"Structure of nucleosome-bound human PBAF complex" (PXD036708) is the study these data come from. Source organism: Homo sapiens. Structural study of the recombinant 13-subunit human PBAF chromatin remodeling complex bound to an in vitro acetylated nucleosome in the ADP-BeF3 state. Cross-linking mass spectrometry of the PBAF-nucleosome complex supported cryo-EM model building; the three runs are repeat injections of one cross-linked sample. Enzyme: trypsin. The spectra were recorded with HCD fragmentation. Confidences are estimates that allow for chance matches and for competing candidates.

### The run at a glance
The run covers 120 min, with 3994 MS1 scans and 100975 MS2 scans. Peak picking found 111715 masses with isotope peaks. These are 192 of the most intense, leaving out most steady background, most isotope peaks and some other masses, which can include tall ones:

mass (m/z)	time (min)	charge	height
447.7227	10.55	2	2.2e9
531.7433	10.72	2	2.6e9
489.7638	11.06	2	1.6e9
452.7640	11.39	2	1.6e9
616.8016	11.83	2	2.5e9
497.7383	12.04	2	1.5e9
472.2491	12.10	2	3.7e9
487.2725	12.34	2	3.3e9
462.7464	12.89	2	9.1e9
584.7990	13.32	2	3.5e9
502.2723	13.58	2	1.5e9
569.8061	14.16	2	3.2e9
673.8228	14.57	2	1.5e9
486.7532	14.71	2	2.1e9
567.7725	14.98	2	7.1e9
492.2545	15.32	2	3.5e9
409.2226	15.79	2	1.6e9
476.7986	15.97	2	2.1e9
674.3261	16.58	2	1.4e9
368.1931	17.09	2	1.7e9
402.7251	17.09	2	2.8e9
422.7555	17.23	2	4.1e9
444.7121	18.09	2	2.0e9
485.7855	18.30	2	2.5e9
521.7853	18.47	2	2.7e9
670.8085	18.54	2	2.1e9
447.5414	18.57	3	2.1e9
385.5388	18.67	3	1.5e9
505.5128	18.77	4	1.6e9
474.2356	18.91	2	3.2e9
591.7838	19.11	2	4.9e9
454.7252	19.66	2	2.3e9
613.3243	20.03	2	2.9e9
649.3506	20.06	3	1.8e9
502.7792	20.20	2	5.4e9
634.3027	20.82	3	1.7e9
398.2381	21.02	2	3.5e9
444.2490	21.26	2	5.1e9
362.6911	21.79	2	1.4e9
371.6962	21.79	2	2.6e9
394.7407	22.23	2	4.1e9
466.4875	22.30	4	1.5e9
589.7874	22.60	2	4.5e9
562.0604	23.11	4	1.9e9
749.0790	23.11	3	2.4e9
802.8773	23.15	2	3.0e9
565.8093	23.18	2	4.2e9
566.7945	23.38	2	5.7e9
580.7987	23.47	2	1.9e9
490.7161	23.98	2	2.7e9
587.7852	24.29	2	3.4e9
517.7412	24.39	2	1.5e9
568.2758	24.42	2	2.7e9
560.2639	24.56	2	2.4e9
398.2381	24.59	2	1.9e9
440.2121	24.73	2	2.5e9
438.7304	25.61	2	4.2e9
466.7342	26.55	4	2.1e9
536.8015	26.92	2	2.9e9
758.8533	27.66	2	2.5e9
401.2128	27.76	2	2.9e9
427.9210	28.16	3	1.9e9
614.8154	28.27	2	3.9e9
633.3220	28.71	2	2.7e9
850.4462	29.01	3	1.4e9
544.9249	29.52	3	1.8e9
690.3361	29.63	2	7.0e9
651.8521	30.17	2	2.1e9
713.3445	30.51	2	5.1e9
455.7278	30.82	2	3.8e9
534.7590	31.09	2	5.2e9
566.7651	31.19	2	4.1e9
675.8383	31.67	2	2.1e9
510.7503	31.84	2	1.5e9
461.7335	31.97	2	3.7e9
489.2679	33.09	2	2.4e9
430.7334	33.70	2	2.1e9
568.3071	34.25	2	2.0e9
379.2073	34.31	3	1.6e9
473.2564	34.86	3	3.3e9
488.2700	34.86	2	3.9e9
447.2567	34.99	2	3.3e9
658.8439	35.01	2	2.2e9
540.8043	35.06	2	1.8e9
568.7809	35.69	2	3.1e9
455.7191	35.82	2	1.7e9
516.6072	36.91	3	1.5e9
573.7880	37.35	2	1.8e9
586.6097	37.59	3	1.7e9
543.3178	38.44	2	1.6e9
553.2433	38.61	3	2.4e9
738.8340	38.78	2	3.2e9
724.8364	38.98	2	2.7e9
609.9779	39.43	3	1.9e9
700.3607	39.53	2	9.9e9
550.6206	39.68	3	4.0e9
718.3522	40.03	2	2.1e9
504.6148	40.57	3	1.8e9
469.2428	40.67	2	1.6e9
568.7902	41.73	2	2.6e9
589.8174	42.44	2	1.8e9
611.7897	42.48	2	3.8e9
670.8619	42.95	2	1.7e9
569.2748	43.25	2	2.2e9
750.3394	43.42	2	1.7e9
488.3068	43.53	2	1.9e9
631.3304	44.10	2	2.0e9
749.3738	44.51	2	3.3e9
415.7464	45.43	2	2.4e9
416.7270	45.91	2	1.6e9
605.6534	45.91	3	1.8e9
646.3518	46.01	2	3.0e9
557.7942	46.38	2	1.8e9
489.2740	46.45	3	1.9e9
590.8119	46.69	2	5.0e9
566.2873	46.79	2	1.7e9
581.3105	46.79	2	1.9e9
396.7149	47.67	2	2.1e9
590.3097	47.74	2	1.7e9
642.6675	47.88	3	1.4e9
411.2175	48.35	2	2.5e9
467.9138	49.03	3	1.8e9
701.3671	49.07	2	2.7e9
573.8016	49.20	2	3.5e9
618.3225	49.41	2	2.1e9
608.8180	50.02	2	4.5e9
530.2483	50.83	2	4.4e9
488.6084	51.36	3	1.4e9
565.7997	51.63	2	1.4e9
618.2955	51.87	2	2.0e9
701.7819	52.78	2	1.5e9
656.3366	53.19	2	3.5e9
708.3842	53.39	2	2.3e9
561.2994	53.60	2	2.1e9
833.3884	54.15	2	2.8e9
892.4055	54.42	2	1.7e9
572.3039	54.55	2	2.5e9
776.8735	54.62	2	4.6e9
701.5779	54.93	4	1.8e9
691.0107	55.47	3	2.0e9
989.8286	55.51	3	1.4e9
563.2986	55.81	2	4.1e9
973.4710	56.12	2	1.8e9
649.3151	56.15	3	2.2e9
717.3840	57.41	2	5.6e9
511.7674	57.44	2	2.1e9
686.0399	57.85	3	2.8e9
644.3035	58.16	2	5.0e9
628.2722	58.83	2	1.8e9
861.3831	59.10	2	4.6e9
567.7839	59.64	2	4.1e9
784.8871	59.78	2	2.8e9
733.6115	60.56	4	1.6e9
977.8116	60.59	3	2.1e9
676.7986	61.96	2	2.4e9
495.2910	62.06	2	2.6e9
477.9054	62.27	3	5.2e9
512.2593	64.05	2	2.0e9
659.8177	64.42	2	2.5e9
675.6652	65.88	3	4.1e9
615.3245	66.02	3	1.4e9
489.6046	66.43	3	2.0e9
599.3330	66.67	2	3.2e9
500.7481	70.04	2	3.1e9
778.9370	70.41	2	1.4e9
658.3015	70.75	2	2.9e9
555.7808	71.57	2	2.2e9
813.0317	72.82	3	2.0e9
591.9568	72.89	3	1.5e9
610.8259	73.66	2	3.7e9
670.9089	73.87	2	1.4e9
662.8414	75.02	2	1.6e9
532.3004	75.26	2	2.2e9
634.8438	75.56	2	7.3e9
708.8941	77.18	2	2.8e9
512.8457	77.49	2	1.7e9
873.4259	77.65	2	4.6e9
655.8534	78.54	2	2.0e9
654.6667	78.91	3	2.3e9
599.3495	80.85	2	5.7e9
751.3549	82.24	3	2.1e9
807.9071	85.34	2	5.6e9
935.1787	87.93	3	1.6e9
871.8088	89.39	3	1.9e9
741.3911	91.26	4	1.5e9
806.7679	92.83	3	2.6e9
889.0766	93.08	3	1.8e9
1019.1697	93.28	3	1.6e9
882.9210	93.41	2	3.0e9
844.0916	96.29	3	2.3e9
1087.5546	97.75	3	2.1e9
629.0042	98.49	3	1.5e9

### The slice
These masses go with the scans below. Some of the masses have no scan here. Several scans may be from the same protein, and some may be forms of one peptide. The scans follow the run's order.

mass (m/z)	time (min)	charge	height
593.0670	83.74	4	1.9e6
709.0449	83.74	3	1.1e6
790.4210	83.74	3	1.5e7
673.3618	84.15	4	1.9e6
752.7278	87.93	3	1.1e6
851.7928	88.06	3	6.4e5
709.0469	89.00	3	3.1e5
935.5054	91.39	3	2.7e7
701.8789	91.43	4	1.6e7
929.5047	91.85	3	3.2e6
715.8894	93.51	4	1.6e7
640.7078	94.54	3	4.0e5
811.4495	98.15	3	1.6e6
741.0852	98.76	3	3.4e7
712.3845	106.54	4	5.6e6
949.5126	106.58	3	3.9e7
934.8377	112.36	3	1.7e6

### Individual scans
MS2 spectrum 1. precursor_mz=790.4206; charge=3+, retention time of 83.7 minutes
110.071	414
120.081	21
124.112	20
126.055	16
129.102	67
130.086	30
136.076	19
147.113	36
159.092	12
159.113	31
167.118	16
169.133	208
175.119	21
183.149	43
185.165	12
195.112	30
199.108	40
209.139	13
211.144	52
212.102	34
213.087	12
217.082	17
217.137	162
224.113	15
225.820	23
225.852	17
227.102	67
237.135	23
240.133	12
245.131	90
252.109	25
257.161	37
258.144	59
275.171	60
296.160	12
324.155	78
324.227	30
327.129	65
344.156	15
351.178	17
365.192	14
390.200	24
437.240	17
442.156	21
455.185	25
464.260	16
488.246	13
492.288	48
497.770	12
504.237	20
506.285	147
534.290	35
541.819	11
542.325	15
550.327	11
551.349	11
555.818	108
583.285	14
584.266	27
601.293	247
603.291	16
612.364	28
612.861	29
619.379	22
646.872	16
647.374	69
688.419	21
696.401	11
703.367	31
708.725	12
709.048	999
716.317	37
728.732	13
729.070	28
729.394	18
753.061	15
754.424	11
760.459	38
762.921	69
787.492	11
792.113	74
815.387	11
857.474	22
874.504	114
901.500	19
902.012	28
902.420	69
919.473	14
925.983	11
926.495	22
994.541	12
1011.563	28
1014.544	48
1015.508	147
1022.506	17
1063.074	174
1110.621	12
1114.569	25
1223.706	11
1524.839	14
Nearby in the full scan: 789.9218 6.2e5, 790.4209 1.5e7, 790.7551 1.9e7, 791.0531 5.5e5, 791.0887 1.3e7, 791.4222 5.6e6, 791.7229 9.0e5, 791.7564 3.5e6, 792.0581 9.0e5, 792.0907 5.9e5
Likeliest peptide: LMPPEPIIINHVISVDPNDQK (0.99)
Source protein: SWI/SNF-related matrix-associated actin-dependent regulator of chromatin subfamily D member 1 (SMARCD1, Q96GM5)
Fragment assignments: [(709.048, "y19(3+)"), (110.071, "imm(H)"), (601.293, "y5"), (1063.074, "y19(2+)"), (217.137, "a2"), (1015.508, "y9"), (245.131, "b2"), (324.155, "int PPE"), (902.420, "y8"), (647.374, "int PPEPII"), (129.102, "y1-18"), (327.129, "int DPN"), (275.171, "y2"), (258.144, "y2-17"), (1014.544, "y18(2+)"), (257.161, "y2-18"), (716.317, "y6"), (147.113, "y1"), (534.290, "int PPEPI"), (324.227, "int PII"), (130.086, "y1-17"), (584.266, "y5-17"), (1114.569, "y10"), (455.185, "int PNDQ"), (390.200, "y3"), (442.156, "int DPND"), (504.237, "y4"), (901.500, "y16(2+)"), (437.240, "int PEPI"), (351.178, "int NHV"), (464.260, "int INHV"), (583.285, "y5-18"), (365.192, "int INH"), (815.387, "y7")]

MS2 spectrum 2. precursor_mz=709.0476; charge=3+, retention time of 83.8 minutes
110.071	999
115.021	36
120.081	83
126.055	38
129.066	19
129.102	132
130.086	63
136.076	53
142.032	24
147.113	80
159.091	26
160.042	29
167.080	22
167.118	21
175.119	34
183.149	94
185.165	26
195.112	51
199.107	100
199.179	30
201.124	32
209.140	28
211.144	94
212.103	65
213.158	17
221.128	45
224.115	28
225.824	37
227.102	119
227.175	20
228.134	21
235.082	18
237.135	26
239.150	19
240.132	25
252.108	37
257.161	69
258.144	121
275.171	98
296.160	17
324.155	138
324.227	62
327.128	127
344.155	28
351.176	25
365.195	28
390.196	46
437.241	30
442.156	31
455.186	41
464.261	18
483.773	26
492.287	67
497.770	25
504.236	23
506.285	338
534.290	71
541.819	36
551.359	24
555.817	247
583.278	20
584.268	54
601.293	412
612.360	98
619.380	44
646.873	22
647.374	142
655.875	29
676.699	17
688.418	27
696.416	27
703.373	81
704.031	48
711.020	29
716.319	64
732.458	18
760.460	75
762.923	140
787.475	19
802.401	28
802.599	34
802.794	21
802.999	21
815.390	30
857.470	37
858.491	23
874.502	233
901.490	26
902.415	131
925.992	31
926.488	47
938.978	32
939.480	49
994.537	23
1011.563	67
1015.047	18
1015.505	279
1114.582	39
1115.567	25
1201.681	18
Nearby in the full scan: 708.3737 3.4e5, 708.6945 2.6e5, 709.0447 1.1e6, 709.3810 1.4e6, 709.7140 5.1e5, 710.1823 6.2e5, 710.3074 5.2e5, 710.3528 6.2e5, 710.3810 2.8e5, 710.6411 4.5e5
Compared with scan 1, the neutral mass is about 244.12 Da lighter. The two peak together, so the shorter may have broken off the longer in the ion source. Shared peaks include that scan's y4, y5, y6, y7, y8, y9, y10 and y16(2+).
Likeliest peptide: PPEPIIINHVISVDPNDQK (0.99)
Source protein: SWI/SNF-related matrix-associated actin-dependent regulator of chromatin subfamily D member 1 (SMARCD1, Q96GM5)
Fragment assignments: [(110.071, "imm(H)"), (601.293, "y5"), (506.285, "b9(2+)"), (1015.505, "y9"), (555.817, "b10(2+)"), (874.502, "b8"), (647.374, "b6"), (762.923, "b14(2+)"), (324.155, "b3"), (129.102, "y1-18"), (902.415, "y8"), (327.128, "int DPN"), (258.144, "y2-17"), (227.102, "int PE"), (199.107, "int PE-28"), (275.171, "y2"), (612.360, "b11(2+)"), (211.144, "int PI"), (183.149, "int PI-28"), (703.373, "p-17(3+)"), (147.113, "y1"), (760.460, "b7"), (534.290, "b5"), (257.161, "y2-18"), (1011.563, "b9"), (212.103, "int PN"), (716.319, "y6"), (130.086, "y1-17"), (324.227, "int PII"), (584.268, "y5-17"), (195.112, "b2"), (926.488, "b17(2+) iso1"), (390.196, "y3"), (619.380, "a6"), (455.186, "int PNDQ"), (1114.582, "y10"), (252.108, "int NH"), (857.470, "b8-17"), (201.124, "int IS"), (442.156, "int DPND"), (925.992, "b17(2+)"), (199.179, "int II-28"), (815.390, "y7"), (437.241, "int PEPI"), (655.875, "b12(2+)"), (224.115, "int NH-28"), (365.195, "int INH"), (209.140, "int HV-28"), (901.490, "y16(2+)"), (185.165, "int VI-28"), (237.135, "int HV"), (497.770, "b9-17(2+)"), (351.176, "int NHV"), (504.236, "y4"), (994.537, "b9-17"), (646.873, "b12-18(2+)"), (167.118, "a2"), (228.134, "int IN"), (583.278, "y5-18"), (227.175, "int II"), (464.261, "int INHV"), (213.158, "int VI"), (676.699, "y18(3+)"), (296.160, "a3")]

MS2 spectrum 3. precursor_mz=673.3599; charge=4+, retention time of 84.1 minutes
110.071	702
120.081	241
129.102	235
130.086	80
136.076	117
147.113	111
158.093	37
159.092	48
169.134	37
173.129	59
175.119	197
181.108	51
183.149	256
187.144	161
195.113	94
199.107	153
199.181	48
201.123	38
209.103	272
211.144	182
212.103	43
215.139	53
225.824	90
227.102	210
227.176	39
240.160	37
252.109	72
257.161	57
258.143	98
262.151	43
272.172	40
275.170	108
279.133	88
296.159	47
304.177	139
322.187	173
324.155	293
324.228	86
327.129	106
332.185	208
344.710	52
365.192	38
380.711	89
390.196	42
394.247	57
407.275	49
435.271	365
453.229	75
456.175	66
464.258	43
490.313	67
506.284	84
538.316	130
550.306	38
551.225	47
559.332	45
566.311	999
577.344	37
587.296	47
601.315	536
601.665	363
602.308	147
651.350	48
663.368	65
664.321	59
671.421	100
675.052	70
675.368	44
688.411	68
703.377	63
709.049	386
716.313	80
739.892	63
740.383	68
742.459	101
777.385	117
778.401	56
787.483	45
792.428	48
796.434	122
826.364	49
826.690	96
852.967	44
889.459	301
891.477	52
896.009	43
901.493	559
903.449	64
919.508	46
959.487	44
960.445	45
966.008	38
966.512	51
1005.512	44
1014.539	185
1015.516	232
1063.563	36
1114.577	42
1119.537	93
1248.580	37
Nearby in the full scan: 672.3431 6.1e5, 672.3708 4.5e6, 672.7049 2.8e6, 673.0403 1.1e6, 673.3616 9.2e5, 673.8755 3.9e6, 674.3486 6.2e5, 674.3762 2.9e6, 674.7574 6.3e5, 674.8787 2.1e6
Compared with scan 1, the neutral mass is about 321.17 Da heavier. The peaks in common include that scan's y2, y3, y6, y9, y10, y16(2+), y18(2+) and y19(3+). Moved by the same mass: that scan's b2 to 566.311 (b5 here).
Likeliest peptide: HALLMPPEPIIINHVISVDPNDQK (0.99)
Source protein: SWI/SNF-related matrix-associated actin-dependent regulator of chromatin subfamily D member 1 (SMARCD1, Q96GM5)
Fragment assignments: [(566.311, "b5"), (110.071, "imm(H)"), (901.493, "y16(2+)"), (709.049, "y19(3+)"), (435.271, "b4"), (889.459, "b8"), (324.155, "int PPE"), (209.103, "b2"), (183.149, "int PI-28"), (129.102, "y1-18"), (1015.516, "y9"), (227.102, "int PE"), (332.185, "b6(2+)"), (1014.539, "y18(2+)"), (211.144, "int PI"), (322.187, "b3"), (199.107, "int PE-28"), (304.177, "b3-18"), (538.316, "a5"), (796.434, "y14(2+)"), (147.113, "y1"), (275.170, "y2"), (327.129, "int DPN"), (258.143, "y2-17"), (195.113, "int PP"), (380.711, "b7(2+)"), (324.228, "int PII"), (716.313, "y6"), (130.086, "y1-17"), (252.109, "int NH"), (688.411, "int PIIINH"), (663.368, "b6"), (739.892, "y13(2+)"), (173.129, "int IS-28"), (257.161, "y2-18"), (966.512, "y17(2+) iso1"), (181.108, "a2"), (407.275, "a4"), (199.181, "int LL-28"), (852.967, "y15(2+)"), (212.103, "int PN"), (464.258, "int INHV"), (1114.577, "y10"), (390.196, "y3"), (227.176, "int LL"), (365.192, "int INH"), (201.123, "int IS"), (550.306, "b10(2+)"), (966.008, "y17(2+)")]

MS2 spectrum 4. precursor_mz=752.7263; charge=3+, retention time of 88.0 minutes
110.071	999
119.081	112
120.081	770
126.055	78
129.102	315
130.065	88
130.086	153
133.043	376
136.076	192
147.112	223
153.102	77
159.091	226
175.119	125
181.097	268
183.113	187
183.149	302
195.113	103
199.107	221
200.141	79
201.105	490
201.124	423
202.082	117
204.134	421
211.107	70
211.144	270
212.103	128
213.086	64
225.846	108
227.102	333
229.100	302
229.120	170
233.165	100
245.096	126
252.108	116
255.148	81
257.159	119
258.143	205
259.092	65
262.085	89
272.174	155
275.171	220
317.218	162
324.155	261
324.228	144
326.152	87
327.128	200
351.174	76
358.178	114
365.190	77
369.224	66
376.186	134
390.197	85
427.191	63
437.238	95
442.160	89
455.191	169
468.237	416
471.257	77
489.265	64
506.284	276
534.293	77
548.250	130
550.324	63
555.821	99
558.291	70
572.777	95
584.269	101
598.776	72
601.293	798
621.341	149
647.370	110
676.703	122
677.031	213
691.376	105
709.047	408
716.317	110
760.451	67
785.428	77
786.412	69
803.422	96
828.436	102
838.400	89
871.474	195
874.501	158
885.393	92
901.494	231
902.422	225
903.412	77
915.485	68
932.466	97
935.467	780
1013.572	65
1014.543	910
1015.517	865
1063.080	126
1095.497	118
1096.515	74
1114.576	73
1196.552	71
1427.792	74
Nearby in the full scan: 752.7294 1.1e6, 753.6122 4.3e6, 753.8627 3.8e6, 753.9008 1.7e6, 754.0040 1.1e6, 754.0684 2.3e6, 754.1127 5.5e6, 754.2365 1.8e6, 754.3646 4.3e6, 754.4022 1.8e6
Against scan 1, this peptide measures about 113.08 Da lighter. Shared peaks include scan 1's y6, y8, y9, y10, y16(2+), y18(2+), y19(2+) and y19(3+).
Likeliest peptide: MPPEPIIINHVISVDPNDQK (0.99)
Source protein: SWI/SNF-related matrix-associated actin-dependent regulator of chromatin subfamily D member 1 (SMARCD1, Q96GM5)
Fragment assignments: [(110.071, "imm(H)"), (1014.543, "y18(2+)"), (1015.517, "y9"), (601.293, "y5"), (201.105, "a2"), (709.047, "y19(3+)"), (129.102, "y1-18"), (229.100, "b2"), (324.155, "int PPE"), (901.494, "y16(2+)"), (902.422, "y8"), (147.112, "y1"), (275.171, "y2"), (258.143, "y2-17"), (327.128, "int DPN"), (455.191, "b4"), (130.086, "y1-17"), (621.341, "b11(2+)"), (324.228, "int PII"), (1063.080, "y19(2+)"), (257.159, "y2-18"), (716.317, "y6"), (647.370, "int PPEPII"), (828.436, "b15(2+)"), (584.269, "y5-17"), (437.238, "int PEPI"), (885.393, "y8-17"), (326.152, "b3"), (390.197, "y3"), (365.190, "int INH"), (534.293, "int PPEPI"), (351.174, "int NHV"), (1114.576, "y10"), (550.324, "int PEPII")]

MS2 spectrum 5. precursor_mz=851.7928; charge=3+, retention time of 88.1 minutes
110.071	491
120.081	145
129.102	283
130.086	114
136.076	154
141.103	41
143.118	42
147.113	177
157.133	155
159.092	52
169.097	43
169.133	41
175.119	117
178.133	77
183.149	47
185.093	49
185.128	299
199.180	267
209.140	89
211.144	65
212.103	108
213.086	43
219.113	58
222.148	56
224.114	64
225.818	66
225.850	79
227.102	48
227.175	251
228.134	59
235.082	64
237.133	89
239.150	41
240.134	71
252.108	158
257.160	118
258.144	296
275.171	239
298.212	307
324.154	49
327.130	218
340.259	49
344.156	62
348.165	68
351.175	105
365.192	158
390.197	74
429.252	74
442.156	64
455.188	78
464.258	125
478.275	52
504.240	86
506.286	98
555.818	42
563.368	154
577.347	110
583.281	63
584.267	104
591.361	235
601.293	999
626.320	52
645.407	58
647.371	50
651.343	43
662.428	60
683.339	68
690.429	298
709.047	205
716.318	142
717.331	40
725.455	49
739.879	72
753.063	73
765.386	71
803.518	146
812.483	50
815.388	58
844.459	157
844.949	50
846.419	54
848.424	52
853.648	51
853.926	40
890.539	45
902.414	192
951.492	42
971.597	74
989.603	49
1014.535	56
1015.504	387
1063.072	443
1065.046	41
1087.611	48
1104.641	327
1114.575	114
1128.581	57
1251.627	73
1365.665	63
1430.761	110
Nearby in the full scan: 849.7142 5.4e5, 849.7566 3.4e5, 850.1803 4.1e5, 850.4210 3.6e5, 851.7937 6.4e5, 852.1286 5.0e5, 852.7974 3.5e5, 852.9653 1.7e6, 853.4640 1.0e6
Compared with scan 3, this peptide measures about 137.05 Da lighter. Shared peaks include scan 3's y1, y2, y3, y6, y9, y10, y13(2+) and y18(2+). Moved by the same mass: scan 3's b3 to 185.128 (b2 here), b4 to 298.212 (b3 here), b5 to 429.252 (b4 here).
Likeliest peptide: ALLMPPEPIIINHVISVDPNDQK (0.99)
Source protein: SWI/SNF-related matrix-associated actin-dependent regulator of chromatin subfamily D member 1 (SMARCD1, Q96GM5)
Fragment assignments: [(601.293, "y5"), (110.071, "imm(H)"), (1063.072, "y19(2+)"), (1015.504, "y9"), (298.212, "b3"), (185.128, "b2"), (258.144, "y2-17"), (129.102, "y1-18"), (199.180, "int LL-28"), (227.175, "int LL"), (275.171, "y2"), (327.130, "int DPN"), (902.414, "y8"), (147.113, "y1"), (252.108, "int NH"), (365.192, "int INH"), (844.459, "y15-17(2+)"), (157.133, "a2"), (716.318, "y6"), (464.258, "int INHV"), (257.160, "y2-18"), (130.086, "y1-17"), (1114.575, "y10"), (212.103, "int PN"), (351.175, "int NHV"), (584.267, "y5-17"), (209.140, "int HV-28"), (237.133, "int HV"), (504.240, "y4"), (455.188, "int PNDQ"), (429.252, "b4"), (390.197, "y3"), (1251.627, "y11"), (739.879, "y13(2+)"), (683.339, "y12(2+)"), (211.144, "int PI"), (224.114, "int NH-28"), (442.156, "int DPND"), (1365.665, "y12"), (583.281, "y5-18"), (228.134, "int IN"), (815.388, "y7"), (1128.581, "y20(2+)"), (1014.535, "y18(2+)"), (626.320, "y11(2+)"), (478.275, "int IINH"), (647.371, "int PPEPII"), (185.093, "int DP-28"), (340.259, "int III"), (324.154, "int PPE"), (227.102, "int PE"), (183.149, "int PI-28"), (213.086, "int DP")]

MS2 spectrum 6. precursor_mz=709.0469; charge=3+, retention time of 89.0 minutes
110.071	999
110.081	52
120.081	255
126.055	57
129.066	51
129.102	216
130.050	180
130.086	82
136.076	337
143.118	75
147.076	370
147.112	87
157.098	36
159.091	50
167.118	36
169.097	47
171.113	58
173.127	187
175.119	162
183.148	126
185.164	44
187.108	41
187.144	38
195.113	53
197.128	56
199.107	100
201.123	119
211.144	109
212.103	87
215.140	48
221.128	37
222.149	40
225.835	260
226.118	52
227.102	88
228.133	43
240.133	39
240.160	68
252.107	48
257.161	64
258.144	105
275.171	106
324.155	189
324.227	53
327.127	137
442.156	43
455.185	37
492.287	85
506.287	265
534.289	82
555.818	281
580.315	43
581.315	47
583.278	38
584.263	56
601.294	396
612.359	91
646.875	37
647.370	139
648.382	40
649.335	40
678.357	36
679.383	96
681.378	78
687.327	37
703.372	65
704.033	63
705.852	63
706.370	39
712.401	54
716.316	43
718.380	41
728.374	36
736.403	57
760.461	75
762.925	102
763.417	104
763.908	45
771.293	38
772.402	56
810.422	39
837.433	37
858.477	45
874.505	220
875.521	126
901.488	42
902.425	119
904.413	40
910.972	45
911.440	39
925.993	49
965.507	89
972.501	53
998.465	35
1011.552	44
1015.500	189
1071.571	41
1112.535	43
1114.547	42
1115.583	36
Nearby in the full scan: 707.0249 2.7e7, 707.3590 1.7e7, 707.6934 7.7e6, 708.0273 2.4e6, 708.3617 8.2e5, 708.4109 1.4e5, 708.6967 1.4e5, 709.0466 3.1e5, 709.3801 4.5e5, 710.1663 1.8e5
The same precursor as scan 2, but 5 min later. The peaks in common include scan 2's b17(2+), y1, y2, y5, y6, y8, y9 and y16(2+).
Likeliest peptide: PPEPIIINHVISVDPNDQK (0.99)
Source protein: SWI/SNF-related matrix-associated actin-dependent regulator of chromatin subfamily D member 1 (SMARCD1, Q96GM5)
Fragment assignments: [(110.071, "imm(H)"), (601.294, "y5"), (555.818, "b10(2+)"), (506.287, "b9(2+)"), (874.505, "b8"), (129.102, "y1-18"), (324.155, "b3"), (1015.500, "y9"), (173.127, "int IS-28"), (647.370, "b6"), (327.127, "int DPN"), (183.148, "int PI-28"), (902.425, "y8"), (201.123, "int IS"), (211.144, "int PI"), (275.171, "y2"), (258.144, "y2-17"), (762.925, "b14(2+)"), (199.107, "int PE-28"), (612.359, "b11(2+)"), (227.102, "int PE"), (147.112, "y1"), (212.103, "int PN"), (534.289, "b5"), (130.086, "y1-17"), (760.461, "b7"), (703.372, "p-17(3+)"), (257.161, "y2-18"), (584.263, "y5-17"), (195.113, "b2"), (324.227, "int PII"), (925.993, "b17(2+)"), (252.107, "int NH"), (169.097, "int SV-18"), (1011.552, "b9"), (228.133, "int IN"), (716.316, "y6"), (442.156, "int DPND"), (901.488, "y16(2+)"), (187.108, "int SV"), (583.278, "y5-18"), (455.185, "int PNDQ"), (646.875, "b12-18(2+)"), (167.118, "a2"), (998.465, "y9-17")]

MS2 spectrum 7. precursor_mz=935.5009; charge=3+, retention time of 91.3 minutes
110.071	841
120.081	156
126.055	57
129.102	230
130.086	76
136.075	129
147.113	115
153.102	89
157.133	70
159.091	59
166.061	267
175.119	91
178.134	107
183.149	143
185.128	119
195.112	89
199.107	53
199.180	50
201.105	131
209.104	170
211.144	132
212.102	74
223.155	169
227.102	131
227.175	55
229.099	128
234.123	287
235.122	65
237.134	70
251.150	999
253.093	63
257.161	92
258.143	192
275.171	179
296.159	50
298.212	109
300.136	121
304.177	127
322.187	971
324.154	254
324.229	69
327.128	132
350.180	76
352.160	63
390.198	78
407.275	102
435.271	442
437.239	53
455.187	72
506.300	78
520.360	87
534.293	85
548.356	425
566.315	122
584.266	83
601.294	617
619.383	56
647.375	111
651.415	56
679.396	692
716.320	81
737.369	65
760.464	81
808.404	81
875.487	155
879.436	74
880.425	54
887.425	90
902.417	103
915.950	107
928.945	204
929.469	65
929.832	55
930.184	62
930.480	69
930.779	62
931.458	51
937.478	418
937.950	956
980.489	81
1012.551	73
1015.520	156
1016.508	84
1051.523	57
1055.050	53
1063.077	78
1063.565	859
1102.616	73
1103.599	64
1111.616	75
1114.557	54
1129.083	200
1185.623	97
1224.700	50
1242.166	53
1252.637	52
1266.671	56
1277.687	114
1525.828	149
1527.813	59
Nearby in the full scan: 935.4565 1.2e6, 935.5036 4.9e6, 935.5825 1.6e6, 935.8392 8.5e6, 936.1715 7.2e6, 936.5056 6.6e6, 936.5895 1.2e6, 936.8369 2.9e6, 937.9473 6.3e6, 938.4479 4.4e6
Against scan 3, the neutral mass is about 114.07 Da heavier. Recurring here: that scan's y1, y2, y3 and y6.
Likeliest peptide: LHALLMPPEPIIIN(+0.98)HVISVDPNDQK (0.90)
Source protein: SWI/SNF-related matrix-associated actin-dependent regulator of chromatin subfamily D member 1 (SMARCD1, Q96GM5)
Fragment assignments: [(251.150, "b2"), (322.187, "b3"), (1063.565, "y19(2+)"), (110.071, "imm(H)"), (679.396, "b6"), (601.294, "y5"), (435.271, "b4"), (548.356, "b5"), (324.154, "int PPE"), (129.102, "y1-18"), (1129.083, "y20(2+)"), (258.143, "y2-17"), (275.171, "y2"), (209.104, "int HA"), (223.155, "a2"), (183.149, "int PI-28"), (211.144, "int PI"), (327.128, "int DPN"), (201.105, "int MP-28"), (227.102, "int PE"), (229.099, "int MP"), (304.177, "b3-18"), (185.128, "int AL"), (147.113, "y1"), (1277.687, "y23(2+)"), (647.375, "int PPEPII"), (298.212, "int ALL"), (902.417, "y8"), (407.275, "a4"), (1185.623, "y21(2+)"), (257.161, "y2-18"), (195.112, "int PP"), (520.360, "a5"), (534.293, "int PPEPI"), (584.266, "y5-17"), (716.320, "y6"), (390.198, "y3"), (130.086, "y1-17"), (212.102, "int PN"), (1102.616, "b20(2+)"), (455.187, "int PNDQ"), (157.133, "int AL-28"), (237.134, "int HV"), (324.229, "int PII"), (253.093, "int N(+0.98)H"), (352.160, "int N(+0.98)HV"), (227.175, "int LL"), (929.832, "p-17(3+)"), (199.107, "int PE-28"), (437.239, "int PEPI"), (1242.166, "y22(2+)"), (1055.050, "y19-17(2+)"), (199.180, "int LL-28")]

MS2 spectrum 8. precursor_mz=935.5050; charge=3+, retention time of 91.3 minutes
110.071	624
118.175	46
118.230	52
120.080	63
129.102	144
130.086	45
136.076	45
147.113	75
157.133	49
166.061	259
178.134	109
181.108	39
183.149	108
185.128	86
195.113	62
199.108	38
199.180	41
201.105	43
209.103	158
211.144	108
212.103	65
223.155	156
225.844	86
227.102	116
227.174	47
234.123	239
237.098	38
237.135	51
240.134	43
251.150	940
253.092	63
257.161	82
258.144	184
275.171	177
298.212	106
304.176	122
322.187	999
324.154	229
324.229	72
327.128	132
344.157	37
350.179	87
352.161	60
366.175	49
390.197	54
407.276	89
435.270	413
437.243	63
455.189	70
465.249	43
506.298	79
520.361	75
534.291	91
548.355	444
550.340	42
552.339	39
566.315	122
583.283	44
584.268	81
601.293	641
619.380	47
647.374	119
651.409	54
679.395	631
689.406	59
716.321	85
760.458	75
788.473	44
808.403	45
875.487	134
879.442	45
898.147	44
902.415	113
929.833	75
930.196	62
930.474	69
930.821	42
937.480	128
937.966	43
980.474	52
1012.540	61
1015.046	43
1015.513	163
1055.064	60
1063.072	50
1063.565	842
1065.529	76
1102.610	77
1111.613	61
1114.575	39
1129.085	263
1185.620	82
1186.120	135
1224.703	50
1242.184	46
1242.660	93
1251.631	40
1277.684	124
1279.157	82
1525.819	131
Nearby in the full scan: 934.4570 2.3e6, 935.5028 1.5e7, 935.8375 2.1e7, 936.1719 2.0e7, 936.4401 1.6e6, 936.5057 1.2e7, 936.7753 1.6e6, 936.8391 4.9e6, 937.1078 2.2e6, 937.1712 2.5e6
The same precursor as scan 7 and at about the same time. Recurring here: scan 7's y3, y5, y6, y8, y19(2+), y20(2+), y21(2+) and y23(2+).
Likeliest peptide: LHALLMPPEPIIIN(+0.98)HVISVDPNDQK (0.90)
Source protein: SWI/SNF-related matrix-associated actin-dependent regulator of chromatin subfamily D member 1 (SMARCD1, Q96GM5)
Fragment assignments: [(322.187, "b3"), (251.150, "b2"), (1063.565, "y19(2+)"), (601.293, "y5"), (679.395, "b6"), (110.071, "imm(H)"), (548.355, "b5"), (435.270, "b4"), (1129.085, "y20(2+)"), (324.154, "int PPE"), (258.144, "y2-17"), (275.171, "y2"), (1015.513, "y9"), (209.103, "int HA"), (223.155, "a2"), (129.102, "y1-18"), (1186.120, "y21(2+) iso1"), (327.128, "int DPN"), (1277.684, "y23(2+)"), (304.176, "b3-18"), (647.374, "int PPEPII"), (227.102, "int PE"), (902.415, "y8"), (211.144, "int PI"), (183.149, "int PI-28"), (298.212, "int ALL"), (534.291, "int PPEPI"), (407.276, "a4"), (185.128, "int AL"), (716.321, "y6"), (257.161, "y2-18"), (1185.620, "y21(2+)"), (584.268, "y5-17"), (1102.610, "b20(2+)"), (929.833, "p-17(3+)"), (147.113, "y1"), (520.361, "a5"), (324.229, "int PII"), (455.189, "int PNDQ"), (212.103, "int PN"), (253.092, "int N(+0.98)H"), (195.113, "int PP"), (352.161, "int N(+0.98)HV"), (390.197, "y3"), (237.135, "int HV"), (157.133, "int AL-28"), (366.175, "int IN(+0.98)H"), (227.174, "int LL"), (130.086, "y1-17"), (583.283, "y5-18"), (465.249, "int IN(+0.98)HV"), (199.180, "int LL-28"), (1251.631, "y11"), (552.339, "int PIIIN(+0.98)"), (1114.575, "y10"), (181.108, "int HA-28"), (199.108, "int PE-28")]

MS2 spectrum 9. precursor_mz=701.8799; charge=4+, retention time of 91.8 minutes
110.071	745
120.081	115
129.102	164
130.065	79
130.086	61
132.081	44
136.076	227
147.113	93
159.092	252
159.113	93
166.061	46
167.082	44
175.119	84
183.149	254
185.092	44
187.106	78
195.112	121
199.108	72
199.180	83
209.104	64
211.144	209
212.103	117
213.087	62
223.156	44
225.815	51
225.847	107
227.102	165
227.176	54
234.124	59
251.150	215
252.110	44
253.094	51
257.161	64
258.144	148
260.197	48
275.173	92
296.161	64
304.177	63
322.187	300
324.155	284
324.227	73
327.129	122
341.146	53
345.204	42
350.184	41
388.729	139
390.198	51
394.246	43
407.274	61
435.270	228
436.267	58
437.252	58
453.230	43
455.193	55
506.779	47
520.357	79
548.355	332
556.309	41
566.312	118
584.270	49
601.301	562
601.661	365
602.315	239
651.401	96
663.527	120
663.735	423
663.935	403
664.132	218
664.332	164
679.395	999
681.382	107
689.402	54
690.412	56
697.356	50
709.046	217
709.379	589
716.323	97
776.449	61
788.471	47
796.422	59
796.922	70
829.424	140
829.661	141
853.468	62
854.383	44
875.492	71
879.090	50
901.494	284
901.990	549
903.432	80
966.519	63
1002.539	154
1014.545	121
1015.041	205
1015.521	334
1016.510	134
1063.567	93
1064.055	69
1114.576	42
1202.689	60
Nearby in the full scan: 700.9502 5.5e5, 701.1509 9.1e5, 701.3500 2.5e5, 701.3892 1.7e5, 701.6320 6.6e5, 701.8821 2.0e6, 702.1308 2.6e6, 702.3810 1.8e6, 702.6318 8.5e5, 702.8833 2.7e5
The same neutral mass as scan 8, at another charge and at about the same time. Recurring here: that scan's y1, y2, y3, y5, y6, y9, y10 and y19(2+).
Likeliest peptide: LHALLMPPEPIIIN(+0.98)HVISVDPNDQK (0.90)
Source protein: SWI/SNF-related matrix-associated actin-dependent regulator of chromatin subfamily D member 1 (SMARCD1, Q96GM5)
Fragment assignments: [(679.395, "b6"), (110.071, "imm(H)"), (709.379, "y19(3+)"), (601.301, "y5"), (901.990, "y16(2+)"), (601.661, "y16(3+)"), (1015.521, "y9"), (548.355, "b5"), (322.187, "b3"), (324.155, "int PPE"), (183.149, "int PI-28"), (435.270, "b4"), (251.150, "b2"), (211.144, "int PI"), (1015.041, "y18(2+)"), (227.102, "int PE"), (129.102, "y1-18"), (1002.539, "b9"), (258.144, "y2-17"), (388.729, "b7(2+)"), (327.129, "int DPN"), (195.112, "int PP"), (212.103, "int PN"), (716.323, "y6"), (651.401, "a6"), (1063.567, "y19(2+)"), (147.113, "y1"), (275.173, "y2"), (199.180, "int LL-28"), (324.227, "int PII"), (199.108, "int PE-28"), (796.922, "y14(2+)"), (209.104, "int HA"), (257.161, "y2-18"), (966.519, "y17(2+)"), (304.177, "b3-18"), (213.087, "int DP"), (853.468, "y15(2+)"), (130.086, "y1-17"), (776.449, "b7"), (437.252, "b8(2+)"), (455.193, "int MPPE"), (227.176, "int LL"), (689.402, "int PIIIN(+0.98)H"), (390.198, "y3"), (253.094, "int N(+0.98)H"), (584.270, "y5-17"), (223.156, "a2"), (185.092, "int DP-28"), (1114.576, "y10")]

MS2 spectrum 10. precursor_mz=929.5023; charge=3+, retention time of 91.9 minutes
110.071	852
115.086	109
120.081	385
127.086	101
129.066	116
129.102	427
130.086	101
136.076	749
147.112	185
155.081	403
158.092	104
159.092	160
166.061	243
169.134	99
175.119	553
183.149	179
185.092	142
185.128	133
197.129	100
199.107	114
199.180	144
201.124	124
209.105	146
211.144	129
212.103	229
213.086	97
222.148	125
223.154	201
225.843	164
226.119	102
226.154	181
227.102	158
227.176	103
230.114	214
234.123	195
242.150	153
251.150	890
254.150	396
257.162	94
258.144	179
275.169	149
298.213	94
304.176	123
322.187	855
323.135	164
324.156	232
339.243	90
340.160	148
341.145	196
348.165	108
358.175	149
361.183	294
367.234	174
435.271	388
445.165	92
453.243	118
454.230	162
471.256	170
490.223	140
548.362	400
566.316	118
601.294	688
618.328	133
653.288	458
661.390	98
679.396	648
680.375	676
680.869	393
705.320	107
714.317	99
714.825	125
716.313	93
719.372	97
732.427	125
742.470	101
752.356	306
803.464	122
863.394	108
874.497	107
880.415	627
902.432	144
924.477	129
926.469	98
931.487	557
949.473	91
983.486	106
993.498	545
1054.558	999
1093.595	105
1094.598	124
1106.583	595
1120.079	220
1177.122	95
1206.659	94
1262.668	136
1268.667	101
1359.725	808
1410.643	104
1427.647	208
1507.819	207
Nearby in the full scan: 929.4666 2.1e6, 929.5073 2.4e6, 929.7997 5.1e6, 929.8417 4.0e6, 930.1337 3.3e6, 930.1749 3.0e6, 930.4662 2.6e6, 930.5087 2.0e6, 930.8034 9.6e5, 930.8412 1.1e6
Likeliest peptide: LHALLMPPEPIIIN(-17.03)HVISVDPNDQK (0.35)
Source protein: SWI/SNF-related matrix-associated actin-dependent regulator of chromatin subfamily D member 1 (SMARCD1, Q96GM5), if the peptide is right
Fragment assignments: [(1054.558, "y19(2+)"), (251.150, "b2"), (322.187, "b3"), (110.071, "imm(H)"), (601.294, "y5"), (679.396, "b6"), (129.102, "y1-18"), (548.362, "b5"), (435.271, "b4"), (324.156, "int PPE"), (1120.079, "y20(2+)"), (223.154, "a2"), (147.112, "y1"), (258.144, "y2-17"), (275.169, "y2"), (902.432, "y8"), (304.176, "b3-18"), (348.165, "int IN(-17.03)H"), (1093.595, "b20(2+)"), (130.086, "y1-17"), (1268.667, "y23(2+)"), (661.390, "b6-18"), (257.162, "y2-18"), (298.213, "int ALL"), (716.313, "y6")]

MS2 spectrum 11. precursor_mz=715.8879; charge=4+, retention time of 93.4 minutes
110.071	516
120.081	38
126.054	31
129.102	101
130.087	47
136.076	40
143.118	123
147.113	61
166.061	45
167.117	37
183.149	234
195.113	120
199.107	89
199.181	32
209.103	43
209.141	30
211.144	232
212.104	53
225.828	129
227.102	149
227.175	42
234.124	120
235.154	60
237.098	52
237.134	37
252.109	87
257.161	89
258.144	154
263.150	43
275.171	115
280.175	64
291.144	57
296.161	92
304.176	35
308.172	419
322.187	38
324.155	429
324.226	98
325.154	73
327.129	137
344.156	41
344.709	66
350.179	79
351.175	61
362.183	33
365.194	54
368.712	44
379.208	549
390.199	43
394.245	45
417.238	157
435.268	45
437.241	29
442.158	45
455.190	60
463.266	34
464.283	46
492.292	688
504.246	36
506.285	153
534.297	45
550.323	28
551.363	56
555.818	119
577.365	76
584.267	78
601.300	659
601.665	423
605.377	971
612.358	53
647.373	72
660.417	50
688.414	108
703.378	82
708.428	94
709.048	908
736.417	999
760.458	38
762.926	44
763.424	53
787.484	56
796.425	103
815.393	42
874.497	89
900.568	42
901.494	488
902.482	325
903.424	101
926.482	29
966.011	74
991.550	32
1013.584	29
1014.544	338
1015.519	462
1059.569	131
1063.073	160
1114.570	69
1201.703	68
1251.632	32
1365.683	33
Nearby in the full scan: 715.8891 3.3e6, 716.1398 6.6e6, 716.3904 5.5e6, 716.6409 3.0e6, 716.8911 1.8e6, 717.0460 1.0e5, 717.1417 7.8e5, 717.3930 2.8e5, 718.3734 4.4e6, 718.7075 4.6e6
Likeliest peptide: (+57.02)-LHALLMPPEPIIINHVISVDPNDQK (0.45); alternatively LH(+57.02)ALLMPPEPIIINHVISVDPNDQK (0.25)
Source protein: SWI/SNF-related matrix-associated actin-dependent regulator of chromatin subfamily D member 1 (SMARCD1, Q96GM5), if the peptide is right
Fragment assignments for the first candidate: [(736.417, "b6"), (605.377, "b5"), (709.048, "y19(3+)"), (492.292, "b4"), (601.300, "y5"), (379.208, "b3"), (110.071, "imm(H)"), (901.494, "y16(2+)"), (324.155, "int PPE"), (308.172, "b2"), (1014.544, "y18(2+)"), (183.149, "int PI-28"), (211.144, "int PI"), (1063.073, "y19(2+)"), (417.238, "b7(2+)"), (258.144, "y2-17"), (227.102, "int PE"), (327.129, "int DPN"), (1059.569, "b9"), (143.118, "a1"), (195.113, "int PP"), (275.171, "y2"), (688.414, "int PIIINH"), (796.425, "y14(2+)"), (129.102, "y1-18"), (324.226, "int PII"), (199.107, "int PE-28"), (257.161, "y2-18"), (252.109, "int NH"), (584.267, "y5-17"), (966.011, "y17(2+)"), (647.373, "int PPEPII"), (1114.570, "y10"), (280.175, "a2"), (147.113, "y1"), (351.175, "int NHV"), (455.190, "int PNDQ"), (365.194, "int INH"), (212.104, "int PN"), (130.087, "y1-17"), (442.158, "int DPND"), (435.268, "int HALL"), (368.712, "b6(2+)"), (390.199, "y3"), (209.103, "int HA"), (815.393, "y7"), (227.175, "int LL"), (322.187, "int HAL"), (167.117, "int PP-28"), (237.134, "int HV"), (504.246, "y4"), (1365.683, "y12"), (199.181, "int LL-28"), (1251.632, "y11"), (209.141, "int HV-28"), (437.241, "int PEPI"), (550.323, "int PEPII")]

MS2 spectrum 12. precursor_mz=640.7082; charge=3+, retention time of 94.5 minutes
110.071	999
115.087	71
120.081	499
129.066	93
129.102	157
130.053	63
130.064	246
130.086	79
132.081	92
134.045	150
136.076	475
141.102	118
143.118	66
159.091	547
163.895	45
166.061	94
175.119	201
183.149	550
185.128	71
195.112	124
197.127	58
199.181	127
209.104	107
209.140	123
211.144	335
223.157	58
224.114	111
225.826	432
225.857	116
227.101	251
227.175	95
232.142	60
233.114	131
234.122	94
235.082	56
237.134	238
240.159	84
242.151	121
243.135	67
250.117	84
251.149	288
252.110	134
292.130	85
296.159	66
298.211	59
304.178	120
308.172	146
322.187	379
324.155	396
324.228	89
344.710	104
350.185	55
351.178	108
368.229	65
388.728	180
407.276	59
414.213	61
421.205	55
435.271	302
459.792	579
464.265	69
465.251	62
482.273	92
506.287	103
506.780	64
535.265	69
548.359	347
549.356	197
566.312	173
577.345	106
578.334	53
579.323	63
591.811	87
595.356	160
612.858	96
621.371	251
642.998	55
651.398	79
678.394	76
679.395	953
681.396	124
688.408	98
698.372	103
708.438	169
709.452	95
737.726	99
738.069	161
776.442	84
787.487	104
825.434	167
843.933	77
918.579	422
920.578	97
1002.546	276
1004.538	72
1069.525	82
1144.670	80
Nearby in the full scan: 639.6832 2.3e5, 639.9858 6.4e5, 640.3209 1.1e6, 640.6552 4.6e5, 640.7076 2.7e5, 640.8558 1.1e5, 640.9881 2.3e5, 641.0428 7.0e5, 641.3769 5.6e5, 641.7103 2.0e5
Against scan 7, the neutral mass is about 884.38 Da lighter. Recurring here: scan 7's b2, b3, b4, b5 and b6. Moved by the same mass, divided by the ion's charge: that scan's y19(2+) to 621.371 (y11(2+) here).
Likeliest peptide: LHALLMPPEPIIINHVI (0.99)
Source protein: SWI/SNF-related matrix-associated actin-dependent regulator of chromatin subfamily D member 1 (SMARCD1, Q96GM5)
Fragment assignments: [(110.071, "imm(H)"), (679.395, "b6"), (459.792, "y8(2+)"), (918.579, "y8"), (324.155, "int PPE"), (322.187, "b3"), (548.359, "b5"), (435.271, "b4"), (251.149, "b2"), (1002.546, "b9"), (621.371, "y11(2+)"), (388.728, "b7(2+)"), (708.438, "y6"), (595.356, "y5"), (304.178, "b3-18"), (351.178, "int NHV"), (612.858, "y11-17(2+)"), (482.273, "y4"), (324.228, "int PII"), (776.442, "b7"), (1144.670, "y10"), (651.398, "a6"), (368.229, "y3"), (465.251, "y4-17"), (407.276, "a4"), (298.211, "int ALL"), (223.157, "a2"), (421.205, "int PPEP"), (578.334, "y5-17")]

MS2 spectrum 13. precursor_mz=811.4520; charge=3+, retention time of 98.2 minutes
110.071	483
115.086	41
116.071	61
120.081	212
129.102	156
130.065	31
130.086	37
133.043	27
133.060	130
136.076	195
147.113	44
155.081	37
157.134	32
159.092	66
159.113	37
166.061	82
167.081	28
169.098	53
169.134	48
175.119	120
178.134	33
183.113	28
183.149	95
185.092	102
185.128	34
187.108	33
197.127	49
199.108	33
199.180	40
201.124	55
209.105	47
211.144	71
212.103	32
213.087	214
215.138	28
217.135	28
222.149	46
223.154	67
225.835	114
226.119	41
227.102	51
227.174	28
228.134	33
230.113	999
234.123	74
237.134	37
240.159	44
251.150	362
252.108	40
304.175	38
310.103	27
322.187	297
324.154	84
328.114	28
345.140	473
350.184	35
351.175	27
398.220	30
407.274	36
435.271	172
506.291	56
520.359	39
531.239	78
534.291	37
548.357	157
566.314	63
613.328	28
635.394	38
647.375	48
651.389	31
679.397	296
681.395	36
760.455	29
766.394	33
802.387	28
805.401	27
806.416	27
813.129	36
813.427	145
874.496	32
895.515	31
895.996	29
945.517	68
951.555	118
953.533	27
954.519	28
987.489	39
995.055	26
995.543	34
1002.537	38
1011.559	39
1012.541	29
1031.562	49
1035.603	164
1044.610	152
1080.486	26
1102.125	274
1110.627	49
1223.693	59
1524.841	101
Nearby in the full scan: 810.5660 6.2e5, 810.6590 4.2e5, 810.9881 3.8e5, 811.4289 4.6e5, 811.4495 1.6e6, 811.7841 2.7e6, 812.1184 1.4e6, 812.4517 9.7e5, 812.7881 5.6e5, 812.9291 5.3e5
Compared with scan 12, the neutral mass is about 512.23 Da heavier. Recurring here: that scan's b2, b3, b4, b5, b6 and b9.
Likeliest peptide: LHALLMPPEPIIINHVISVDPN (0.99)
Source protein: SWI/SNF-related matrix-associated actin-dependent regulator of chromatin subfamily D member 1 (SMARCD1, Q96GM5)
Fragment assignments: [(230.113, "y2"), (110.071, "imm(H)"), (345.140, "y3"), (251.150, "b2"), (322.187, "b3"), (679.397, "b6"), (1102.125, "b20(2+)"), (213.087, "y2-17"), (435.271, "b4"), (1035.603, "b19-18(2+)"), (548.357, "b5"), (1044.610, "b19(2+)"), (133.060, "y1"), (951.555, "b17(2+)"), (183.149, "int PI-28"), (324.154, "int PPE"), (531.239, "y5"), (211.144, "int PI"), (223.154, "a2"), (201.124, "int IS"), (169.098, "int SV-18"), (227.102, "int PE"), (647.375, "int PPEPII"), (209.105, "int HA"), (252.108, "int NH"), (199.180, "int LL-28"), (520.359, "a5"), (1002.537, "b9"), (304.175, "b3-18"), (159.113, "int SV-28"), (534.291, "int PPEPI"), (237.134, "int HV"), (407.274, "a4"), (185.128, "int AL"), (187.108, "int SV"), (228.134, "int IN"), (199.108, "int PE-28"), (212.103, "y2-18"), (157.134, "int AL-28"), (227.174, "int LL"), (328.114, "y3-17"), (183.113, "int IS-18"), (351.175, "int NHV")]

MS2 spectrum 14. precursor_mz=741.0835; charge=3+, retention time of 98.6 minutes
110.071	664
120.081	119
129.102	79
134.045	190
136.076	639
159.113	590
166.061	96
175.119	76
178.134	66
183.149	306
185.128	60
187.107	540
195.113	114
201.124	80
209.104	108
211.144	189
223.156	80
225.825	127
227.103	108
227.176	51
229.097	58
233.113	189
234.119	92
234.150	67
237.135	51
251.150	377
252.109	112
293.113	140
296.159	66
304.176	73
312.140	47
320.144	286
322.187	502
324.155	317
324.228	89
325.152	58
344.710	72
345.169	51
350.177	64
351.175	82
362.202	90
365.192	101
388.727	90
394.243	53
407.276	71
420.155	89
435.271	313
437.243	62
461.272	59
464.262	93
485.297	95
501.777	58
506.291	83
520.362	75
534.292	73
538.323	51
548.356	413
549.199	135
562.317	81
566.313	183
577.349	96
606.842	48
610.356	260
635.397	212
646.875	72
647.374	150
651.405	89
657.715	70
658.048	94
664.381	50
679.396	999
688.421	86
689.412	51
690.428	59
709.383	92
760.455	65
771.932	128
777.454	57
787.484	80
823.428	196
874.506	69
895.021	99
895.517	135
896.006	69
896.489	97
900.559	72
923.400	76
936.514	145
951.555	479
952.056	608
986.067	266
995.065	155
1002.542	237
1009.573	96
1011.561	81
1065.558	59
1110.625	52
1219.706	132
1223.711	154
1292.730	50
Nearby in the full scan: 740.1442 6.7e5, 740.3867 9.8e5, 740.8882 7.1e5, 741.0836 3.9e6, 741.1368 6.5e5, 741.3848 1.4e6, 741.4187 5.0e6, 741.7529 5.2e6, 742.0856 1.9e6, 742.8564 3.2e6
Against scan 13, the neutral mass is about 211.11 Da lighter. Recurring here: scan 13's b2, b3, b4, b5, b6, b9 and b17(2+).
Likeliest peptide: LHALLMPPEPIIINHVISVD (0.99)
Source protein: SWI/SNF-related matrix-associated actin-dependent regulator of chromatin subfamily D member 1 (SMARCD1, Q96GM5)
Fragment assignments: [(679.396, "b6"), (110.071, "imm(H)"), (952.056, "b17(2+) iso1"), (159.113, "int SV-28"), (187.107, "int SV"), (322.187, "b3"), (951.555, "b17(2+)"), (548.356, "b5"), (251.150, "b2"), (324.155, "int PPE"), (435.271, "b4"), (183.149, "int PI-28"), (320.144, "y3"), (610.356, "y11(2+)"), (1002.542, "b9"), (134.045, "y1"), (233.113, "y2"), (211.144, "int PI"), (995.065, "b18(2+)"), (647.374, "int PPEPII"), (895.517, "b16(2+) iso1"), (1219.706, "y11"), (771.932, "y14(2+)"), (195.113, "int PP"), (252.109, "int NH"), (209.104, "int HA"), (227.103, "int PE"), (365.192, "int INH"), (895.021, "b16(2+)"), (896.489, "y8"), (1009.573, "y9"), (464.262, "int INHV"), (388.727, "b7(2+)"), (651.405, "a6"), (324.228, "int PII"), (351.175, "int NHV"), (201.124, "int IS"), (223.156, "a2"), (520.362, "a5"), (534.292, "int PPEPI"), (304.176, "b3-18"), (407.276, "a4"), (437.243, "int PEPI"), (185.128, "int AL"), (501.777, "b9(2+)"), (227.176, "int LL"), (237.135, "int HV"), (606.842, "b11(2+)")]

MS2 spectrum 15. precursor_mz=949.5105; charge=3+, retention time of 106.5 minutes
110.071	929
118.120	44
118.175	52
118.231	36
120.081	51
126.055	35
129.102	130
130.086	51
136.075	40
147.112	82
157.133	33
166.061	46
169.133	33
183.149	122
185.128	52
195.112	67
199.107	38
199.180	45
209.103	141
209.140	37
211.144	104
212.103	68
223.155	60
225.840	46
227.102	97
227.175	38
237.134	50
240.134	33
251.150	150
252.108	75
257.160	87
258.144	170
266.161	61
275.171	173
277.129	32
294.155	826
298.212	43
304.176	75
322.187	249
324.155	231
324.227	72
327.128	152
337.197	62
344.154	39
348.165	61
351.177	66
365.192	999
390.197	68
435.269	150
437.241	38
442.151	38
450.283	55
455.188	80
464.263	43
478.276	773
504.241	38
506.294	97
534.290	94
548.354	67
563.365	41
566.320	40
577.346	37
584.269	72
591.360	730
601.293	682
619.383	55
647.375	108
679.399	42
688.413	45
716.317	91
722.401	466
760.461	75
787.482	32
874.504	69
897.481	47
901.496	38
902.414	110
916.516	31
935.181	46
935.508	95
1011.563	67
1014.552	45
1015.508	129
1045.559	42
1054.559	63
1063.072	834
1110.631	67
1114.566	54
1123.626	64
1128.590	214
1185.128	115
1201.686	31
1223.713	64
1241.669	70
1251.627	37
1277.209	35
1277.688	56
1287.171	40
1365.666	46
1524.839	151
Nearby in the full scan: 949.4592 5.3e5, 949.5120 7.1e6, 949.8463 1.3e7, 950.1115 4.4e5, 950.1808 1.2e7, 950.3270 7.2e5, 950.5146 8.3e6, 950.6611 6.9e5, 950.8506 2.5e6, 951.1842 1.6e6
Against scan 8, the neutral mass is about 42.02 Da heavier. Recurring here: that scan's y2, y3, y5, y6, y8, y9, y10 and y11. Moved by the same mass, divided by the ion's charge: scan 8's b20(2+) to 1123.626.
Likeliest peptide: (+43.01)-LHALLMPPEPIIINHVISVDPNDQK (0.90)
Source protein: SWI/SNF-related matrix-associated actin-dependent regulator of chromatin subfamily D member 1 (SMARCD1, Q96GM5)
Fragment assignments: [(365.192, "b3"), (110.071, "imm(H)"), (1063.072, "y19(2+)"), (294.155, "b2"), (478.276, "b4"), (591.360, "b5"), (601.293, "y5"), (722.401, "b6"), (322.187, "int HAL"), (324.155, "int PPE"), (1128.590, "y20(2+)"), (275.171, "y2"), (258.144, "y2-17"), (327.128, "int DPN"), (435.269, "int HALL"), (209.103, "int HA"), (129.102, "a1"), (1015.508, "y9"), (183.149, "int PI-28"), (1185.128, "y21(2+)"), (902.414, "y8"), (647.375, "int PPEPII"), (211.144, "int PI"), (227.102, "int PE"), (534.290, "int PPEPI"), (716.317, "y6"), (257.160, "y2-18"), (147.112, "y1"), (455.188, "int PNDQ"), (252.108, "int NH"), (324.227, "int PII"), (584.269, "y5-17"), (1241.669, "y22(2+)"), (212.103, "int PN"), (390.197, "y3"), (195.112, "int PP"), (351.177, "int NHV"), (1123.626, "b20(2+)"), (1054.559, "y19-17(2+)"), (337.197, "a3"), (266.161, "a2"), (1277.688, "b23-18(2+)"), (450.283, "a4"), (1114.566, "y10"), (185.128, "int AL"), (130.086, "y1-17"), (237.134, "int HV"), (897.481, "y24(3+)"), (1365.666, "y12"), (1014.552, "y18(2+)"), (199.180, "int LL-28"), (688.413, "int PIIINH"), (464.263, "int INHV"), (298.212, "int ALL"), (1045.559, "b9"), (563.365, "a5"), (437.241, "int PEPI"), (199.107, "int PE-28"), (227.175, "int LL"), (504.241, "y4"), (901.496, "y16(2+)"), (1251.627, "y11"), (209.140, "int HV-28"), (1277.209, "y23(2+)"), (157.133, "int AL-28"), (916.516, "b8")]

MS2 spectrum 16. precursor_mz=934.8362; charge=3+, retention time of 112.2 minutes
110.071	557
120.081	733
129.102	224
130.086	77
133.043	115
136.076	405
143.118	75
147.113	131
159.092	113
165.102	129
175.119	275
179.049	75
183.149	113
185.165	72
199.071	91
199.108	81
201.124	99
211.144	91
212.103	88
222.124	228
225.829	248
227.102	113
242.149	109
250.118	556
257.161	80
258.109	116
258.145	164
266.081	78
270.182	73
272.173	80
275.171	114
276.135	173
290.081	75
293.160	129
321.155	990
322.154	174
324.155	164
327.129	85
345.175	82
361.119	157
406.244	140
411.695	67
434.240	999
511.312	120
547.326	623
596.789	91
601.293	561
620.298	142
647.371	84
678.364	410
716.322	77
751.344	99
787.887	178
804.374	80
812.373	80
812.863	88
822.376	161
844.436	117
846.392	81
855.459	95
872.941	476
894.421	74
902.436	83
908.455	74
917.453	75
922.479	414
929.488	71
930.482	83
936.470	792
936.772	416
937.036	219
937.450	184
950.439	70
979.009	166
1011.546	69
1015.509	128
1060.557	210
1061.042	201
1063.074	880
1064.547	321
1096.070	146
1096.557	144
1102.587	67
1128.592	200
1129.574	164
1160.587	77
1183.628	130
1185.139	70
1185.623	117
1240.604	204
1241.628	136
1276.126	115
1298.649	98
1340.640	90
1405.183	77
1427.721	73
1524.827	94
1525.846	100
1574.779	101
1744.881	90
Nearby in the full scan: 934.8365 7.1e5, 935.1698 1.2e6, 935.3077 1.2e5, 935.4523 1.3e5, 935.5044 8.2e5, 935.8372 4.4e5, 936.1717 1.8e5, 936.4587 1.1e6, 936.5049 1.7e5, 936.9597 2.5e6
Likeliest peptide: none found

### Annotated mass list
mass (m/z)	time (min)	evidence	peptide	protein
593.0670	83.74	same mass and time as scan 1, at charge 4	LMPPEPIIINHVISVDPNDQK	SMARCD1
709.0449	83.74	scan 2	PPEPIIINHVISVDPNDQK	SMARCD1
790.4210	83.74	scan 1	LMPPEPIIINHVISVDPNDQK	SMARCD1
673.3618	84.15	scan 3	HALLMPPEPIIINHVISVDPNDQK	SMARCD1
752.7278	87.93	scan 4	MPPEPIIINHVISVDPNDQK	SMARCD1
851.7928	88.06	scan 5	ALLMPPEPIIINHVISVDPNDQK	SMARCD1
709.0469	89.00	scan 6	PPEPIIINHVISVDPNDQK	SMARCD1
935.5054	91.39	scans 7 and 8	LHALLMPPEPIIIN(+0.98)HVISVDPNDQK	SMARCD1
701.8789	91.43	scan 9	LHALLMPPEPIIIN(+0.98)HVISVDPNDQK	SMARCD1
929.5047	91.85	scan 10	LHALLMPPEPIIIN(-17.03)HVISVDPNDQK (only a guess)	SMARCD1, if the peptide is right
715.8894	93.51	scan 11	(+57.02)-LHALLMPPEPIIINHVISVDPNDQK (only a guess)	SMARCD1, if the peptide is right
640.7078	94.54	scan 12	LHALLMPPEPIIINHVI	SMARCD1
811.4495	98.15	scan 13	LHALLMPPEPIIINHVISVDPN	SMARCD1
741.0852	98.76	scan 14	LHALLMPPEPIIINHVISVD	SMARCD1
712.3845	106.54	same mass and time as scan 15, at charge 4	(+43.01)-LHALLMPPEPIIINHVISVDPNDQK	SMARCD1
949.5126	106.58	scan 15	(+43.01)-LHALLMPPEPIIINHVISVDPNDQK	SMARCD1
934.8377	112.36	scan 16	unassigned	-

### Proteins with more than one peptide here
- Scans 1, 2, 3, 4, 5, 6, 7, 8, 9, 12, 13, 14 and 15: 9 peptides of SWI/SNF-related matrix-associated actin-dependent regulator of chromatin subfamily D member 1 (SMARCD1, Q96GM5). These scans cover residues 361-385 of its 515 residues. Scans 10 and 11 may belong here too.